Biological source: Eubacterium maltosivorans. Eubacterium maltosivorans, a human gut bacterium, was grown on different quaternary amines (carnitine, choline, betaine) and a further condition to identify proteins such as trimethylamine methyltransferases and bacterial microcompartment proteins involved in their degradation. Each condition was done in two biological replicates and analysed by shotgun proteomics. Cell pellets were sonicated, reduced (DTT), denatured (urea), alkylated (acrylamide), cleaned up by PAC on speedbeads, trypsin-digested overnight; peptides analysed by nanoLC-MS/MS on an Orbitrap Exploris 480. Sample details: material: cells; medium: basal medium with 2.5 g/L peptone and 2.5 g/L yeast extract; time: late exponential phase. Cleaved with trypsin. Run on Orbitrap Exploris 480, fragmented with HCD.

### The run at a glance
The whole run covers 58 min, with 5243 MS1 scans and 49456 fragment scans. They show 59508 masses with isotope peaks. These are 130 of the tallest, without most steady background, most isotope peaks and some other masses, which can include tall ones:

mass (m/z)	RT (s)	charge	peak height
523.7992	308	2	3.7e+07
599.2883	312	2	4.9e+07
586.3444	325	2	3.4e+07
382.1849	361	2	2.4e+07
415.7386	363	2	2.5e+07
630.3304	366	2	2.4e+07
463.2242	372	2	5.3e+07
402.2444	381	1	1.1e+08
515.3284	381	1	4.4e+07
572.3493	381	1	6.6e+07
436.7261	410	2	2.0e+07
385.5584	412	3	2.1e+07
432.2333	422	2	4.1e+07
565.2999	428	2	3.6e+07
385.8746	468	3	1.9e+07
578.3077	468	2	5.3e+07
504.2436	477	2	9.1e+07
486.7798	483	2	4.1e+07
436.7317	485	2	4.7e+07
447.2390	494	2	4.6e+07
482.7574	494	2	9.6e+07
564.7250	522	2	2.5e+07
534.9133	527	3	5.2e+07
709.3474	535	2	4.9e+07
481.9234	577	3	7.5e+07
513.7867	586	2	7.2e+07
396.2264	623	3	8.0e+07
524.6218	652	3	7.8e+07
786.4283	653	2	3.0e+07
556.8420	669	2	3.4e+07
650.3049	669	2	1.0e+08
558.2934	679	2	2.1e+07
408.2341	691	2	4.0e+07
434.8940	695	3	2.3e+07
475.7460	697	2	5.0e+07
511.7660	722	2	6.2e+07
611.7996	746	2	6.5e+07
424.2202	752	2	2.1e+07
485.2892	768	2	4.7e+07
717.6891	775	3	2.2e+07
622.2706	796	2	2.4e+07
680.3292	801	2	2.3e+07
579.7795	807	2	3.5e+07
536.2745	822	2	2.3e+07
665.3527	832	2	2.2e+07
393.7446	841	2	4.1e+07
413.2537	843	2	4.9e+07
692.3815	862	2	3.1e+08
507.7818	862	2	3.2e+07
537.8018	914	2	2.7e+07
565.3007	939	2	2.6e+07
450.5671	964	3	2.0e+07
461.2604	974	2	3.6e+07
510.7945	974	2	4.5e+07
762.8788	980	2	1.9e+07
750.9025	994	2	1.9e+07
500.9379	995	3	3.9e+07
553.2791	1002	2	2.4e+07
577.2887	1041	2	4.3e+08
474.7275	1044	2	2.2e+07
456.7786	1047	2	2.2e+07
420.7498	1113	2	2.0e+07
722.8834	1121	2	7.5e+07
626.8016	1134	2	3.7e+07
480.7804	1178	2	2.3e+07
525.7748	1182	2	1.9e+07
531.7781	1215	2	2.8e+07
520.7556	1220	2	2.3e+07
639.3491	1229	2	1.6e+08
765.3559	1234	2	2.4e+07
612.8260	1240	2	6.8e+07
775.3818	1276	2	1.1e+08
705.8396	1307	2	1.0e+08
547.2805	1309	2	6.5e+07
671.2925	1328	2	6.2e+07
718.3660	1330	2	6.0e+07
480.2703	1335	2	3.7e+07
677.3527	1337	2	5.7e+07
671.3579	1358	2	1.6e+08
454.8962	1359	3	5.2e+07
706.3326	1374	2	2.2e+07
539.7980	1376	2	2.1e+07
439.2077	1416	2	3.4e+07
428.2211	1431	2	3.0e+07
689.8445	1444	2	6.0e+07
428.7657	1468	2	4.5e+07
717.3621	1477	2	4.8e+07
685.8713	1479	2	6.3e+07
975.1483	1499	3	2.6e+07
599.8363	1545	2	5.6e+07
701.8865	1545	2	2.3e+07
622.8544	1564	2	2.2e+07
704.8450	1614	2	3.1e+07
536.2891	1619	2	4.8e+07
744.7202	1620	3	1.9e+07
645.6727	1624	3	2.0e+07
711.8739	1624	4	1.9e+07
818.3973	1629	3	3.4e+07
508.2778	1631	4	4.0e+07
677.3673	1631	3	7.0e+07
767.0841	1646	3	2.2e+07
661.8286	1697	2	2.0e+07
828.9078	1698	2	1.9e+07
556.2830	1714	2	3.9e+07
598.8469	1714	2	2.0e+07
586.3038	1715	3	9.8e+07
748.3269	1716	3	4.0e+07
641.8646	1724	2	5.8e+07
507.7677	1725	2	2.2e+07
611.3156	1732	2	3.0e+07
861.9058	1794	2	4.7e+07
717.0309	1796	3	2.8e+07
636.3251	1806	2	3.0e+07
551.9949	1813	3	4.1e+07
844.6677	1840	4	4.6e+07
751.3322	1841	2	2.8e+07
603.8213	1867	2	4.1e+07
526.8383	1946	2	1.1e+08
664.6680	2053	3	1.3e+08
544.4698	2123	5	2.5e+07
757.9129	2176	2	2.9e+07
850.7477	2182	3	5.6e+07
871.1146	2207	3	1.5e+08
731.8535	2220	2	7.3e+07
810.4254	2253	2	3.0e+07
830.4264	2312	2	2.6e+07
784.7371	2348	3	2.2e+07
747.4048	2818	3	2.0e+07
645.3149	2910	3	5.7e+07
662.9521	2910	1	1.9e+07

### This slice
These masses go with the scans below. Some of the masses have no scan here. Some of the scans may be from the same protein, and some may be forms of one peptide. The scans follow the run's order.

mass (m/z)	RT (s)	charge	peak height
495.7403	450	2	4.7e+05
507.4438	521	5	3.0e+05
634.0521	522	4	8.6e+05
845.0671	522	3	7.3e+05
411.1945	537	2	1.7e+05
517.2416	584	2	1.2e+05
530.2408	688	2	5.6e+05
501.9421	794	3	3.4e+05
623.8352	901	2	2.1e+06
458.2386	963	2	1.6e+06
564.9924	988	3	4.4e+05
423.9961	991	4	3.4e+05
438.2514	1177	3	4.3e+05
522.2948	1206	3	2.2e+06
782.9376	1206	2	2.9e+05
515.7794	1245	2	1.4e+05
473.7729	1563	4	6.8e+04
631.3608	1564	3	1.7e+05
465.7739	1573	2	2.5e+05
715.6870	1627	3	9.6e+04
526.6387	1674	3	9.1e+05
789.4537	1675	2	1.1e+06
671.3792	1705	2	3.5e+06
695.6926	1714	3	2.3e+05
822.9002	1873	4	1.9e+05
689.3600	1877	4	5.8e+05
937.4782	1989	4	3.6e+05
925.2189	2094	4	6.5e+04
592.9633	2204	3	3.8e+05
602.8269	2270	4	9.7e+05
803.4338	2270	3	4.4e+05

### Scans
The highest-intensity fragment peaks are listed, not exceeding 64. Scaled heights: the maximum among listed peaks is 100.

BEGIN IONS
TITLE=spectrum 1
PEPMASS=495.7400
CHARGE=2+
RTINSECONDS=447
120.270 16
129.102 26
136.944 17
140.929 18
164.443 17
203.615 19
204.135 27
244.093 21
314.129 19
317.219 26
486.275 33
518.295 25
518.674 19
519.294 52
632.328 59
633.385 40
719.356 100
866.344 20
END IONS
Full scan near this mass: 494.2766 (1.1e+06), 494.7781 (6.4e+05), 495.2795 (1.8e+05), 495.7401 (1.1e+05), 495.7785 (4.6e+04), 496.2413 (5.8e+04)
Candidate sequences:
* GDVSGEELGK (high, 90%)
From: Phosphoribosylformylglycinamidine synthase (CPZ25_008265, A0A4P9C7C1)
Peak labels: y1-H2O 129.102, y2 204.135, y3 317.219, y6 632.328, y7 719.356

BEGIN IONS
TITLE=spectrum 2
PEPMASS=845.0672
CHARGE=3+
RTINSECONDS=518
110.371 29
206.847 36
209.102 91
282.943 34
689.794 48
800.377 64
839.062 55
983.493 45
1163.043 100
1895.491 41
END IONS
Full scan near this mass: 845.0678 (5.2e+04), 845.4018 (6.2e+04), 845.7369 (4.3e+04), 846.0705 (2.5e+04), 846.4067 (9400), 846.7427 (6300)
Candidate sequences:
* AHTEESIHESGAEVQKGNPVEER (low, 60%)
* other (low, 40%)
From: Phosphoribosylformylglycinamidine synthase (CPZ25_008265, A0A4P9C7C1), if the peptide is right
Peak labels: b2 209.102, b13^2 689.794, y7 800.377, parent-H2O^3 839.062, y18^2 983.493, y21^2 1163.043

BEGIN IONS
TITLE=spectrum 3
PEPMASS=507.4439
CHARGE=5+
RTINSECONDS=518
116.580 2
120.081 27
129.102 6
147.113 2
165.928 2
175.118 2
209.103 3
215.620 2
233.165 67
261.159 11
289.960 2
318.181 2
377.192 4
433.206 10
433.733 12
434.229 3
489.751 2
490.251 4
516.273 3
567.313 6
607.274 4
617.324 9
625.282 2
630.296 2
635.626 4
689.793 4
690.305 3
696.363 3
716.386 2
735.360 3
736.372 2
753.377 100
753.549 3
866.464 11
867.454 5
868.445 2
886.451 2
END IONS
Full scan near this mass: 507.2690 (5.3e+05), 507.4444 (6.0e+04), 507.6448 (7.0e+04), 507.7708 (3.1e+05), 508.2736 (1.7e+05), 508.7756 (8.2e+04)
Candidate sequences:
* AHTEESIHESGAEVQKGNPVEER (high, 90%)
From: Phosphoribosylformylglycinamidine synthase (CPZ25_008265, A0A4P9C7C1)
Peak labels: y1 175.118, b2 209.103, y3 433.206, b12^2 625.282, b18^3 635.626, b13^2 689.793
Probable second peptide in the scan: FIGEYKEK, charge 2, m/z 507.27; its peaks: y1 147.113, b2 261.159, b3 318.181, y4 567.313, y6 753.377, y7 866.464

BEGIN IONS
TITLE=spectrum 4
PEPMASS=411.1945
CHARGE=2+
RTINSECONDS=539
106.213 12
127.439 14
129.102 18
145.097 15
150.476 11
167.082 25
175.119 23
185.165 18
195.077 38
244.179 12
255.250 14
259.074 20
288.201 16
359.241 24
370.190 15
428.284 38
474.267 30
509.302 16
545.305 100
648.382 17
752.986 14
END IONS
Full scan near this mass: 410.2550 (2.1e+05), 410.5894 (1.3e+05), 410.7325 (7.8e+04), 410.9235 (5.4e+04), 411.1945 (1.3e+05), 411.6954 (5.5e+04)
Candidate sequences:
* EM[Oxidation]ADAIR (very high, 99%)
From: Phosphoribosylformylglycinamidine synthase (CPZ25_008265, A0A4P9C7C1)
Peak labels: y1 175.119, b2-H2O 259.074, y2 288.201, y3 359.241, y4 474.267, y5 545.305

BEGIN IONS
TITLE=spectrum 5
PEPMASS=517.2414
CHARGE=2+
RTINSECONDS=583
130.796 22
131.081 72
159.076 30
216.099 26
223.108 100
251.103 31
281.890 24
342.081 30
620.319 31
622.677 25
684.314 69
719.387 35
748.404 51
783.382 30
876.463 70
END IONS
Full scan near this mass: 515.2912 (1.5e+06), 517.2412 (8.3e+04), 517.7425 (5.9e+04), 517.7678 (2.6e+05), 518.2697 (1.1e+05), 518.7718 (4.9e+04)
Candidate sequences:
* SYVYQAM[Oxidation]R (high, 90%)
From: Phosphoribosylformylglycinamidine synthase (CPZ25_008265, A0A4P9C7C1)
Peak labels: a2 223.108, b2 251.103, y5-CH4SO 620.319, y5 684.314, y6-CH4SO 719.387, y6 783.382

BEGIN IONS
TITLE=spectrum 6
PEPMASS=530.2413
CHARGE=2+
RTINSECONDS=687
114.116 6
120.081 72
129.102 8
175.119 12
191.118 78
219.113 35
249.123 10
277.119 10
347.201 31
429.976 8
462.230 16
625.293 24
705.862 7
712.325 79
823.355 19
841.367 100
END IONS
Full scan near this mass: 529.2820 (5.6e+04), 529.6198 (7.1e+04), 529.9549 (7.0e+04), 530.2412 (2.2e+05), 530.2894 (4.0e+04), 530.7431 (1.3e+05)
Candidate sequences:
* AFESYDATR (very high, 99%)
From: Phosphoribosylformylglycinamidine synthase (CPZ25_008265, A0A4P9C7C1)
Peak labels: immonium F 120.081, y1 175.119, a2 191.118, b2 219.113, int(FE-CO) 249.123, int(FE) 277.119, y3 347.201, y4 462.230, y5 625.293, y6 712.325, y7-H2O 823.355, y7 841.367

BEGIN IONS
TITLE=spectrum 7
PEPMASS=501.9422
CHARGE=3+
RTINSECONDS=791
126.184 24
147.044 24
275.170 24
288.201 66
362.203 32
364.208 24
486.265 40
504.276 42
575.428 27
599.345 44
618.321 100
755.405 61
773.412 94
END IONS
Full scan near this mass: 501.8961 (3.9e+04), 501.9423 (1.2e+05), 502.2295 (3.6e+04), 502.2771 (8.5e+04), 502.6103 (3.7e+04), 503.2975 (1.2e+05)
Candidate sequences:
* TREVLSSLNAASQK (very high, 99%)
From: Phosphoribosylformylglycinamidine synthase (CPZ25_008265, A0A4P9C7C1)
Peak labels: y2 275.170, y3 362.203, b4 486.265, y5 504.276, b5 599.345, y6 618.321, b7-H2O 755.405, b7 773.412

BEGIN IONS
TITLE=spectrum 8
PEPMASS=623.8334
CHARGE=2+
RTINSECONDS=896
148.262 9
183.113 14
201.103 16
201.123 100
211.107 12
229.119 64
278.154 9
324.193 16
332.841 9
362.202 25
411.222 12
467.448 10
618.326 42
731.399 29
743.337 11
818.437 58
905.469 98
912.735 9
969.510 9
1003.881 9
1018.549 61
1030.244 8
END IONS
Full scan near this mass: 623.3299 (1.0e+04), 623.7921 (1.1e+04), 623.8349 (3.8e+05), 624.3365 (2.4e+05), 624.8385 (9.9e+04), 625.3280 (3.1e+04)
Relative to scan 7, this peptide measures about 257.15 Da lighter. Shared peaks include that scan's y3 and y6. Moved by the same mass: scan 7's b4 to 229.119 (b2 here).
Candidate sequences:
* EVLSSLNAASQK (very high, 99%)
From: Phosphoribosylformylglycinamidine synthase (CPZ25_008265, A0A4P9C7C1)
Peak labels: a2 201.123, b2-H2O 211.107, b2 229.119, b3-H2O 324.193, y3 362.202, b4-H2O 411.222, y6 618.326, y7 731.399, y8 818.437, y9 905.469, y10 1018.549

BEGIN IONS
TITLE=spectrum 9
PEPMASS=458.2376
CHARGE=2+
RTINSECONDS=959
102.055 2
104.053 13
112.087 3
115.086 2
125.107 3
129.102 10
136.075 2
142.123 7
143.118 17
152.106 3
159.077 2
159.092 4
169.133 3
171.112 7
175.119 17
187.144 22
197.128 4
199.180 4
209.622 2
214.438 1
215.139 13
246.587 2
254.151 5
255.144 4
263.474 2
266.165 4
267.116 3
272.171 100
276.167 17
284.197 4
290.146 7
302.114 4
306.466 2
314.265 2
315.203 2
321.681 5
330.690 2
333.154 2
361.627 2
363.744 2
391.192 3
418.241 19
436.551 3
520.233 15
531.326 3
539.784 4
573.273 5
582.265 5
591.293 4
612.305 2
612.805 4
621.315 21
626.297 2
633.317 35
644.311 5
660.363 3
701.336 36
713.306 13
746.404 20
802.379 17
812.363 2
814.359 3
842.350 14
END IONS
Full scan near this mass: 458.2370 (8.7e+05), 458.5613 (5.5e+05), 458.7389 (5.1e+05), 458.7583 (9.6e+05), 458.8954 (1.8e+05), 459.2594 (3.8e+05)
Candidate sequences:
* LTGAWDPR (very high, 99%)
From: Phosphoribosylformylglycinamidine synthase (CPZ25_008265, A0A4P9C7C1)
Peak labels: immonium R-NH3 112.087, int(TG) 159.077, immonium W 159.092, y1 175.119, a2 187.144, b2-H2O 197.128, b2 215.139, b3-H2O 254.151, y2-NH3 255.144, y2 272.171, int(WD) 302.114, y4 573.273, b6-H2O 626.297, y6 701.336, y7 802.379
Probable second peptide in the scan: GIILEDTR, charge 2, m/z 458.76; its peaks: b2 171.112, y2 276.167, b3 284.197, y3 391.192, y4 520.233, y5 633.317, y6 746.404

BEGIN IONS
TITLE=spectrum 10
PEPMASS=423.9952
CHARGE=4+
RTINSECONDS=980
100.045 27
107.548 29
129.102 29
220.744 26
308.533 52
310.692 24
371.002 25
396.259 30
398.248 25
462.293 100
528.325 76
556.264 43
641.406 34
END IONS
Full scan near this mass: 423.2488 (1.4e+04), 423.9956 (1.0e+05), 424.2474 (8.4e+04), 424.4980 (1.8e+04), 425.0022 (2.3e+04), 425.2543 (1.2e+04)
Candidate sequences:
* TPIEDTLPGKLPQRK (high, 90%)
From: Phosphoribosylformylglycinamidine synthase (CPZ25_008265, A0A4P9C7C1)
Peak labels: y1-H2O 129.102, y8^3 308.533, int(LPGK) 396.259, y8^2 462.293, y4 528.325, b5 556.264, y5 641.406

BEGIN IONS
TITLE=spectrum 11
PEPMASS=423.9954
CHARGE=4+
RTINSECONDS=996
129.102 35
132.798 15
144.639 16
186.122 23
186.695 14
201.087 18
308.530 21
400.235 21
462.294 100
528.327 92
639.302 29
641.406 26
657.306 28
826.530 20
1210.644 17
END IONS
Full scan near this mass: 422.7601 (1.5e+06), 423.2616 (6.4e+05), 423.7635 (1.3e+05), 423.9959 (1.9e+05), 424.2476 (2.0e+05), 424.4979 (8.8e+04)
The same precursor as scan 10 and at about the same time. Shared peaks include scan 10's y4, y5, y8^2 and y8^3.
Candidate sequences:
* TPIEDTLPGKLPQRK (high, 90%)
From: Phosphoribosylformylglycinamidine synthase (CPZ25_008265, A0A4P9C7C1)
Peak labels: y1-H2O 129.102, int(GK) 186.122, y8^3 308.530, y8^2 462.294, y4 528.327, b6-H2O 639.302, y5 641.406, b6 657.306, y7 826.530

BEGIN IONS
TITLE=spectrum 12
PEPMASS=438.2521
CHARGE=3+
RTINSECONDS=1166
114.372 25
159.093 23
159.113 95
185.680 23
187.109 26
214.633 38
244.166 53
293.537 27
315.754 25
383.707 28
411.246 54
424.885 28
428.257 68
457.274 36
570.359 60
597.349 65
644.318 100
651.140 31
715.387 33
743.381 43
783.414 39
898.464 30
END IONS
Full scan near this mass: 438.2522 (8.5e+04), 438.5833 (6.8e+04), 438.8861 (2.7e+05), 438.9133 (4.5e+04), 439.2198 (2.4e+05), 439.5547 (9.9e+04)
Candidate sequences:
* RMEVGAVIAAAPK (high, 90%)
From: Phosphoribosylformylglycinamidine synthase (CPZ25_008265, A0A4P9C7C1)
Peak labels: y2 244.166, y5 457.274, y6 570.359, b6 644.318, a7 715.387, b7 743.381

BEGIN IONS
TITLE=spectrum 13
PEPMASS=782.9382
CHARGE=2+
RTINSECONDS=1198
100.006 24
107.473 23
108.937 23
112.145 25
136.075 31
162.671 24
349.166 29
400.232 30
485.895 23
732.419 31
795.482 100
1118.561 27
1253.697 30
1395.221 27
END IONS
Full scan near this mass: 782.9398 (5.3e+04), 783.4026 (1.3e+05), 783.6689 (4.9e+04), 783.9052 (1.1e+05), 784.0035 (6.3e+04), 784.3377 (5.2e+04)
Candidate sequences:
* TPIEDTLPGKLPQR (high, 90%)
From: Phosphoribosylformylglycinamidine synthase (CPZ25_008265, A0A4P9C7C1)
Peak labels: y3 400.232, y13^2 732.419, y7 795.482, y11 1253.697

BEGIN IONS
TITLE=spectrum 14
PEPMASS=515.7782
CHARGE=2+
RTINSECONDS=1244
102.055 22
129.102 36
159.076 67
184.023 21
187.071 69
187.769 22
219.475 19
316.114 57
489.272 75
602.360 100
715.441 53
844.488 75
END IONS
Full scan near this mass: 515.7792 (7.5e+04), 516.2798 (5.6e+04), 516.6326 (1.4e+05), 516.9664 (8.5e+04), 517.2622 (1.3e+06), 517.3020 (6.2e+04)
Candidate sequences:
* GEEILNLSR (very high, 99%)
From: Phosphoribosylformylglycinamidine synthase (CPZ25_008265, A0A4P9C7C1)
Peak labels: immonium E 102.055, a2 159.076, b2 187.071, b3 316.114, y4 489.272, y5 602.360, y6 715.441, y7 844.488

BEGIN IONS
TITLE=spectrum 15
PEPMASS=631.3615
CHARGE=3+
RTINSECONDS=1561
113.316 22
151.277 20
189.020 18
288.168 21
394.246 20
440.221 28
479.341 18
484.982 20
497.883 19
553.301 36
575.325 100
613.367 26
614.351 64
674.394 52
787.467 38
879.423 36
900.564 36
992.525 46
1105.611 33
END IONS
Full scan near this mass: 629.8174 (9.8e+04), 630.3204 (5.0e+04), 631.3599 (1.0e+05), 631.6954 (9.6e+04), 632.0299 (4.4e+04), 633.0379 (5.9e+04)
Candidate sequences:
* ERPQPGDVILLVGGKTGR (high, 90%)
From: Phosphoribosylformylglycinamidine synthase (CPZ25_008265, A0A4P9C7C1)
Peak labels: y6^2 288.168, y8^2 394.246, b8^2 440.221, b10^2 553.301, y6 575.325, y7 674.394, y8 787.467, b8 879.423, y9 900.564, b9 992.525, b10 1105.611

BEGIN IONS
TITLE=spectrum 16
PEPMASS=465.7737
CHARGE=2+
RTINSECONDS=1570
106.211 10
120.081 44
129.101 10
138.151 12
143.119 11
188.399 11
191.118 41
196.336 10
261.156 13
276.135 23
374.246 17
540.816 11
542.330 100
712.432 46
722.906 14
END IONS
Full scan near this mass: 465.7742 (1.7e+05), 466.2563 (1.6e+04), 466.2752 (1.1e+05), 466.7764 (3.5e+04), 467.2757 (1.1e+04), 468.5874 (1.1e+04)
Candidate sequences:
* AFGIPAIGGK (very high, 99%)
From: Phosphoribosylformylglycinamidine synthase (CPZ25_008265, A0A4P9C7C1)
Peak labels: immonium F 120.081, y1-H2O 129.101, a2 191.118, y3 261.156, b3 276.135, y6 542.330, y8 712.432

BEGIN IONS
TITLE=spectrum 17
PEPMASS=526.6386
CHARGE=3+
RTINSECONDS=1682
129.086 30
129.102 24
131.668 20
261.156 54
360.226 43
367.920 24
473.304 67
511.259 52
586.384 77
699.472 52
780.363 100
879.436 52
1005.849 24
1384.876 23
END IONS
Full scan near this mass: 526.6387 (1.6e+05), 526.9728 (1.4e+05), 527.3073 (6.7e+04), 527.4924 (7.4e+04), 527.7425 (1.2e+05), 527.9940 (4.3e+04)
Relative to scan 15, the neutral mass is about 314.17 Da lighter. Shared peaks include that scan's b8. Shifted by that mass: scan 15's y6 to 261.156 (y3 here), y7 to 360.226 (y4 here), y8 to 473.304 (y5 here), y9 to 586.384 (y6 here).
Candidate sequences:
* ERPQPGDVILLVGGK (very high, 99%)
From: Phosphoribosylformylglycinamidine synthase (CPZ25_008265, A0A4P9C7C1)
Peak labels: y1-H2O 129.102, y3 261.156, y4 360.226, y5 473.304, b4 511.259, y6 586.384, y7 699.472, b7 780.363, b8 879.436

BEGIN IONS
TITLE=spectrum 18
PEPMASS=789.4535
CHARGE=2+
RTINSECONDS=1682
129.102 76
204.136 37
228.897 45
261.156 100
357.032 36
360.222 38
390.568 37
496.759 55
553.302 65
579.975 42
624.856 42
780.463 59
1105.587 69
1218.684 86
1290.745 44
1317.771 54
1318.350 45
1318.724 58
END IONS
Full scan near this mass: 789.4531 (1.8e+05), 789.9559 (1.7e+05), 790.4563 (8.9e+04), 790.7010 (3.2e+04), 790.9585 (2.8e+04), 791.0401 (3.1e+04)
Against scan 15, the neutral mass is about 314.17 Da lighter. Shared peaks include scan 15's b10 and b10^2. Moved by the same mass: scan 15's y6 to 261.156 (y3 here), y7 to 360.222 (y4 here).
Candidate sequences:
* ERPQPGDVILLVGGK (high, 90%)
From: Phosphoribosylformylglycinamidine synthase (CPZ25_008265, A0A4P9C7C1)
Peak labels: y1-H2O 129.102, y2 204.136, y3 261.156, y4 360.222, b9^2 496.759, b10^2 553.302, parent-H2O^2 780.463, b10 1105.587, b11 1218.684, b12 1317.771

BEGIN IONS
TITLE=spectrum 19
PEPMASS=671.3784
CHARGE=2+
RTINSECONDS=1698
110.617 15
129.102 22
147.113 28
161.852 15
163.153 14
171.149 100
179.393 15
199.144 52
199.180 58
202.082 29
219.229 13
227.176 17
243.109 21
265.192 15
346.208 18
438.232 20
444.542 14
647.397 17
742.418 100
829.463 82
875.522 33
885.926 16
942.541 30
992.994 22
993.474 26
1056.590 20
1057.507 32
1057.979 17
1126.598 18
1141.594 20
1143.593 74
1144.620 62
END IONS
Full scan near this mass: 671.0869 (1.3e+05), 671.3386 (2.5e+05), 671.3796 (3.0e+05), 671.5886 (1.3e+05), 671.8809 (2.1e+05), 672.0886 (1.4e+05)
Candidate sequences:
* VVSNLSPWLAGAK (very high, 99%)
From: Phosphoribosylformylglycinamidine synthase (CPZ25_008265, A0A4P9C7C1)
Peak labels: y1-H2O 129.102, y1 147.113, a2 171.149, b2 199.144, int(SN) 202.082, y4 346.208, y7 742.418, y8 829.463, y9 942.541, y10 1056.590, y11-NH3 1126.598, y11 1143.593

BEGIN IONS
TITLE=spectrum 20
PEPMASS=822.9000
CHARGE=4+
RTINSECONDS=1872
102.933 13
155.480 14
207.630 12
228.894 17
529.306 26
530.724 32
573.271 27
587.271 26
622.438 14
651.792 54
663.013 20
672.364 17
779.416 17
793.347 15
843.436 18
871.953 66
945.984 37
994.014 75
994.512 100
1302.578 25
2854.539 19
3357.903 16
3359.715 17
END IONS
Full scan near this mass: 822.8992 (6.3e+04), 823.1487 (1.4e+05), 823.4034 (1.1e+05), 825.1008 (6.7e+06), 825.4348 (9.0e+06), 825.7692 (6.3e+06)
Candidate sequences:
* NETHNHPTEIEPFGGAATC[Propionamide]LGGAIRDPLSGR (very low, 35%)
* other (moderate, 65%)
From: Phosphoribosylformylglycinamidine synthase (CPZ25_008265, A0A4P9C7C1), if the peptide is right
Peak labels: y4-H2O^2 207.630, y5 529.306, b9^2 530.724, b10^2 587.271, b11^2 651.792, y20^3 663.013, y15^2 779.416, b14-H2O^2 793.347, y17^2 843.436, y18^2 871.953, y20^2 994.014, y20^2 iso1 994.512, b11 1302.578

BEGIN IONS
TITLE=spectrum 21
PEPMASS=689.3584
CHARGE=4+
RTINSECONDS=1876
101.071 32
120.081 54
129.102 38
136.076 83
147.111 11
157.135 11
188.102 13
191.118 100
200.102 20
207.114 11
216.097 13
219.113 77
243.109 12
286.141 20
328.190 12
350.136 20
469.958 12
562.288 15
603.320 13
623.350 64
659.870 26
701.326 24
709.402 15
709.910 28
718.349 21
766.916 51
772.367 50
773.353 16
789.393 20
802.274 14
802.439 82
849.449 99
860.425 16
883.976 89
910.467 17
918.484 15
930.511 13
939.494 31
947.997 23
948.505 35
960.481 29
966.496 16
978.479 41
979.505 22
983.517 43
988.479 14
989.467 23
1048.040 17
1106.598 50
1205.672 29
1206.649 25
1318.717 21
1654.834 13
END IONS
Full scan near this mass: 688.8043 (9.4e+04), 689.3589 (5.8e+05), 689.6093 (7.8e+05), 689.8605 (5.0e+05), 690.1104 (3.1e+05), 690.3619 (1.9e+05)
Candidate sequences:
* AFLNTNGAAQYADVLVKEPEPLHEK (very high, 99%)
From: Phosphoribosylformylglycinamidine synthase (CPZ25_008265, A0A4P9C7C1)
Peak labels: immonium Q 101.071, immonium F 120.081, y1-H2O 129.102, immonium Y 136.076, y1 147.111, int(NT-CO) 188.102, a2 191.118, int(AQ) 200.102, y3^2 207.114, int(NT) 216.097, b2 219.113, int(NGA) 243.109, int(ADV) 286.141, int(YAD) 350.136, y10^2 603.320, y5 623.350, y11^2 659.870, b7-NH3 701.326, y12^2 709.402, b7 718.349, y13^2 766.916, b8-NH3 772.367, b8 789.393, y14^2 802.439, y7 849.449, b9 860.425, y15^2 883.976, y16-NH3^2 939.494, y16^2 947.997, y16^2 iso1 948.505, y8-H2O 960.481, y8 978.479, y17^2 983.517, b10 988.479, y9 1106.598, y10 1205.672, y11 1318.717

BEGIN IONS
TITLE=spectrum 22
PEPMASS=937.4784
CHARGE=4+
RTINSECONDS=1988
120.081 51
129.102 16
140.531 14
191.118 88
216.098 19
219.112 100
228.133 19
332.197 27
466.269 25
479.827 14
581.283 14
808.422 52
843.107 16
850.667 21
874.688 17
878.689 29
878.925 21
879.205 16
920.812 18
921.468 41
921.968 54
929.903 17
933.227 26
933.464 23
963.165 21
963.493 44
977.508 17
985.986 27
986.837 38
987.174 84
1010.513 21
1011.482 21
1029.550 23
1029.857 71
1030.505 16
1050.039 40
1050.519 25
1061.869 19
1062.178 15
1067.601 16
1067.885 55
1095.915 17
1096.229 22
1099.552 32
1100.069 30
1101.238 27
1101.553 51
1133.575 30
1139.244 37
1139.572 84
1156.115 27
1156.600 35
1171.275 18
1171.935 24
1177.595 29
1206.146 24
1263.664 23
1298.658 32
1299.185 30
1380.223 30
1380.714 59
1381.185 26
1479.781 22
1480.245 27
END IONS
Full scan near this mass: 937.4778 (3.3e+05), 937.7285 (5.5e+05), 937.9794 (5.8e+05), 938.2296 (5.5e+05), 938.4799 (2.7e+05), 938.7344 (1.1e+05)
Relative to scan 21, the neutral mass is about 992.48 Da heavier. Recurring here: scan 21's b2. Shifted by that mass, divided by the ion's charge: that scan's y1 to 1139.572 (y10 here), y10^2 to 1099.552 (y19^2 here), y11^2 to 1156.115 (y20^2 here), y14^2 to 1298.658 (y23^2 here), y15^2 to 1380.223 (y24^2 here).
Candidate sequences:
* AFLNTNGAAQYADVLVKEPEPLHEKSETIDFTAK (very high, 99%)
From: Phosphoribosylformylglycinamidine synthase (CPZ25_008265, A0A4P9C7C1)
Peak labels: immonium F 120.081, y1-H2O 129.102, a2 191.118, int(NT) 216.098, b2 219.112, int(LN) 228.133, b3 332.197, y4 466.269, y5 581.283, y14^2 808.422, y16^2 921.468, y16^2 iso1 921.968, parent-NH3^4 933.227, y25^3 963.165, y25^3 iso1 963.493, y17^2 985.986, y26^3 986.837, y26^3 iso1 987.174, y27^3 1010.513, y9 1011.482, y18^2 1050.039, y19^2 1099.552, y30^3 1101.238, y31^3 1139.244, y10 1139.572, y20^2 1156.115, y23^2 1298.658, y24^2 1380.223, y24^2 iso1 1380.714, y26^2 1479.781

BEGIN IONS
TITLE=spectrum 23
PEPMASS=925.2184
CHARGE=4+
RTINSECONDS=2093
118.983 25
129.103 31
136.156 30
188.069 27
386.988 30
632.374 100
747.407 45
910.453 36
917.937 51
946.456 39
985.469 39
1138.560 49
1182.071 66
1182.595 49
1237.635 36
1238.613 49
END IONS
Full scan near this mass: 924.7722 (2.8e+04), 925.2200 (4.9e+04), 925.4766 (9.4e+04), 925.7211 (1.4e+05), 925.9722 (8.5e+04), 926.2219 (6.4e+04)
Candidate sequences:
* KISQEAAHGYSSYGNQIGLATGQVVEVYDPGFLAK (low, 60%)
* other (low, 40%)
From: Phosphoribosylformylglycinamidine synthase (CPZ25_008265, A0A4P9C7C1), if the peptide is right
Peak labels: y1-H2O 129.103, y6 632.374, y7 747.407, y8 910.453, b17^2 917.937, b18^2 946.456, y10 1138.560, y11 1237.635

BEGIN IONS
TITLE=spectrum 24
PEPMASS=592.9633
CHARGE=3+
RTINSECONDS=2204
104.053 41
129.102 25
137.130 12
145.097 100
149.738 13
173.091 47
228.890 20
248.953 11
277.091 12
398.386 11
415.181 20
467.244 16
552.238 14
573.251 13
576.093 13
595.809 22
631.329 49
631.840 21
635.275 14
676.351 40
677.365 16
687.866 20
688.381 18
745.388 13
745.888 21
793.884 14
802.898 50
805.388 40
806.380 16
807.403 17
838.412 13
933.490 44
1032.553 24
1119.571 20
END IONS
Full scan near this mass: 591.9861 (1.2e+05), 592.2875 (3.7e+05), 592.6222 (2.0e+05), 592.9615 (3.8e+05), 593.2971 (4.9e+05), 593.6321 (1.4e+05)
Candidate sequences:
* TADDIAASVKEMADAIR (very high, 99%)
From: Phosphoribosylformylglycinamidine synthase (CPZ25_008265, A0A4P9C7C1)
Peak labels: immonium M 104.053, a2 145.097, b2 173.091, int(ADDI) 415.181, y8^2 467.244, y11^2 595.809, y12^2 631.329, y6 676.351, y13^2 687.866, y14^2 745.388, y14^2 iso1 745.888, y15-H2O^2 793.884, y15^2 802.898, y7 805.388, y16^2 838.412, y8 933.490, y9 1032.553, y10 1119.571

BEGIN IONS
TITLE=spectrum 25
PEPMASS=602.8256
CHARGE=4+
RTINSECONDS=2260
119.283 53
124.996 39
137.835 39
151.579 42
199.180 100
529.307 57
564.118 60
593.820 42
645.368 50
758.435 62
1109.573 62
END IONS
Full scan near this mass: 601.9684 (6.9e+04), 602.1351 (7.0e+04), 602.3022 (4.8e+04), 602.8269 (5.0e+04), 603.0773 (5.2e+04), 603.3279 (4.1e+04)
Candidate sequences:
* IIYRYDVEGLEGELLENVKR (low, 60%)
* other (low, 40%)
From: Phosphoribosylformylglycinamidine synthase (CPZ25_008265, A0A4P9C7C1), if the peptide is right
Peak labels: a2 199.180, y9^2 529.307, y10^2 593.820, y5 645.368, b9 1109.573

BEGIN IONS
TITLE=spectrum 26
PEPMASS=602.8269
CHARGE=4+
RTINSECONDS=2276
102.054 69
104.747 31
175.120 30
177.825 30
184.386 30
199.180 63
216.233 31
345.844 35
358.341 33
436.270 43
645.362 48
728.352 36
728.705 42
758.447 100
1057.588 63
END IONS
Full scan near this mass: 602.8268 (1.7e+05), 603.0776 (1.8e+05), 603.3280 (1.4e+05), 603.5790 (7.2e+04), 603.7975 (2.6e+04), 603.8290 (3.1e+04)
Candidate sequences:
* IIYRYDVEGLEGELLENVKR (high, 90%)
From: Phosphoribosylformylglycinamidine synthase (CPZ25_008265, A0A4P9C7C1)
Peak labels: immonium E 102.054, y1 175.120, a2 199.180, y7^2 436.270, y5 645.362, y6 758.447, y9 1057.588

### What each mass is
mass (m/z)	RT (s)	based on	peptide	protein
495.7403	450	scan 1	GDVSGEELGK	Phosphoribosylformylglycinamidine synthase (A0A4P9C7C1)
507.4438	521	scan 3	AHTEESIHESGAEVQKGNPVEER	Phosphoribosylformylglycinamidine synthase (A0A4P9C7C1)
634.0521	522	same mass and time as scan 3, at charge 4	AHTEESIHESGAEVQKGNPVEER	Phosphoribosylformylglycinamidine synthase (A0A4P9C7C1)
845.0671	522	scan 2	AHTEESIHESGAEVQKGNPVEER (uncertain)	Phosphoribosylformylglycinamidine synthase (A0A4P9C7C1), if the peptide is right
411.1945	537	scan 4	EM[Oxidation]ADAIR	Phosphoribosylformylglycinamidine synthase (A0A4P9C7C1)
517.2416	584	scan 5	SYVYQAM[Oxidation]R	Phosphoribosylformylglycinamidine synthase (A0A4P9C7C1)
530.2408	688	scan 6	AFESYDATR	Phosphoribosylformylglycinamidine synthase (A0A4P9C7C1)
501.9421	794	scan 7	TREVLSSLNAASQK	Phosphoribosylformylglycinamidine synthase (A0A4P9C7C1)
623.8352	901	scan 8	EVLSSLNAASQK	Phosphoribosylformylglycinamidine synthase (A0A4P9C7C1)
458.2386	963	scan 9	LTGAWDPR	Phosphoribosylformylglycinamidine synthase (A0A4P9C7C1)
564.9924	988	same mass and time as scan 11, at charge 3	TPIEDTLPGKLPQRK	Phosphoribosylformylglycinamidine synthase (A0A4P9C7C1)
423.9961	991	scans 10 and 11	TPIEDTLPGKLPQRK	Phosphoribosylformylglycinamidine synthase (A0A4P9C7C1)
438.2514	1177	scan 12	RMEVGAVIAAAPK	Phosphoribosylformylglycinamidine synthase (A0A4P9C7C1)
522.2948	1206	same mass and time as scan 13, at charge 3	TPIEDTLPGKLPQR	Phosphoribosylformylglycinamidine synthase (A0A4P9C7C1)
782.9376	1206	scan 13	TPIEDTLPGKLPQR	Phosphoribosylformylglycinamidine synthase (A0A4P9C7C1)
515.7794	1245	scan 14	GEEILNLSR	Phosphoribosylformylglycinamidine synthase (A0A4P9C7C1)
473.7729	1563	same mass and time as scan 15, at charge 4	ERPQPGDVILLVGGKTGR	Phosphoribosylformylglycinamidine synthase (A0A4P9C7C1)
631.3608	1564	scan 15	ERPQPGDVILLVGGKTGR	Phosphoribosylformylglycinamidine synthase (A0A4P9C7C1)
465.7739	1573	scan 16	AFGIPAIGGK	Phosphoribosylformylglycinamidine synthase (A0A4P9C7C1)
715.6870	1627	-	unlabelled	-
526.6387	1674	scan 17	ERPQPGDVILLVGGK	Phosphoribosylformylglycinamidine synthase (A0A4P9C7C1)
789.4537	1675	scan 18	ERPQPGDVILLVGGK	Phosphoribosylformylglycinamidine synthase (A0A4P9C7C1)
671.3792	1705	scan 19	VVSNLSPWLAGAK	Phosphoribosylformylglycinamidine synthase (A0A4P9C7C1)
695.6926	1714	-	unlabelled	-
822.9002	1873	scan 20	NETHNHPTEIEPFGGAATC[Propionamide]LGGAIRDPLSGR (only a guess)	Phosphoribosylformylglycinamidine synthase (A0A4P9C7C1), if the peptide is right
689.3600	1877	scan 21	AFLNTNGAAQYADVLVKEPEPLHEK	Phosphoribosylformylglycinamidine synthase (A0A4P9C7C1)
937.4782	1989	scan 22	AFLNTNGAAQYADVLVKEPEPLHEKSETIDFTAK	Phosphoribosylformylglycinamidine synthase (A0A4P9C7C1)
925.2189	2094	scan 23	KISQEAAHGYSSYGNQIGLATGQVVEVYDPGFLAK (uncertain)	Phosphoribosylformylglycinamidine synthase (A0A4P9C7C1), if the peptide is right
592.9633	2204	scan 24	TADDIAASVKEMADAIR	Phosphoribosylformylglycinamidine synthase (A0A4P9C7C1)
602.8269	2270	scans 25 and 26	IIYRYDVEGLEGELLENVKR	Phosphoribosylformylglycinamidine synthase (A0A4P9C7C1)
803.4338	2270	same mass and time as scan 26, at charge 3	IIYRYDVEGLEGELLENVKR	Phosphoribosylformylglycinamidine synthase (A0A4P9C7C1)

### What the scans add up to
- Scans 1, 3, 4, 5, 6, 7, 8, 9, 10, 11, 12, 13, 14, 15, 16, 17, 18, 19, 21, 22, 24 and 26: 20 peptides of Phosphoribosylformylglycinamidine synthase (CPZ25_008265, A0A4P9C7C1). These scans cover residues 38-57, 122-131, 250-258, 353-383, 418-430, 436-453, 465-487, 593-649, 769-778, 1010-1026 and 1122-1134 of its 1237 residues. Scans 2, 20, 23 and 25 may belong here too.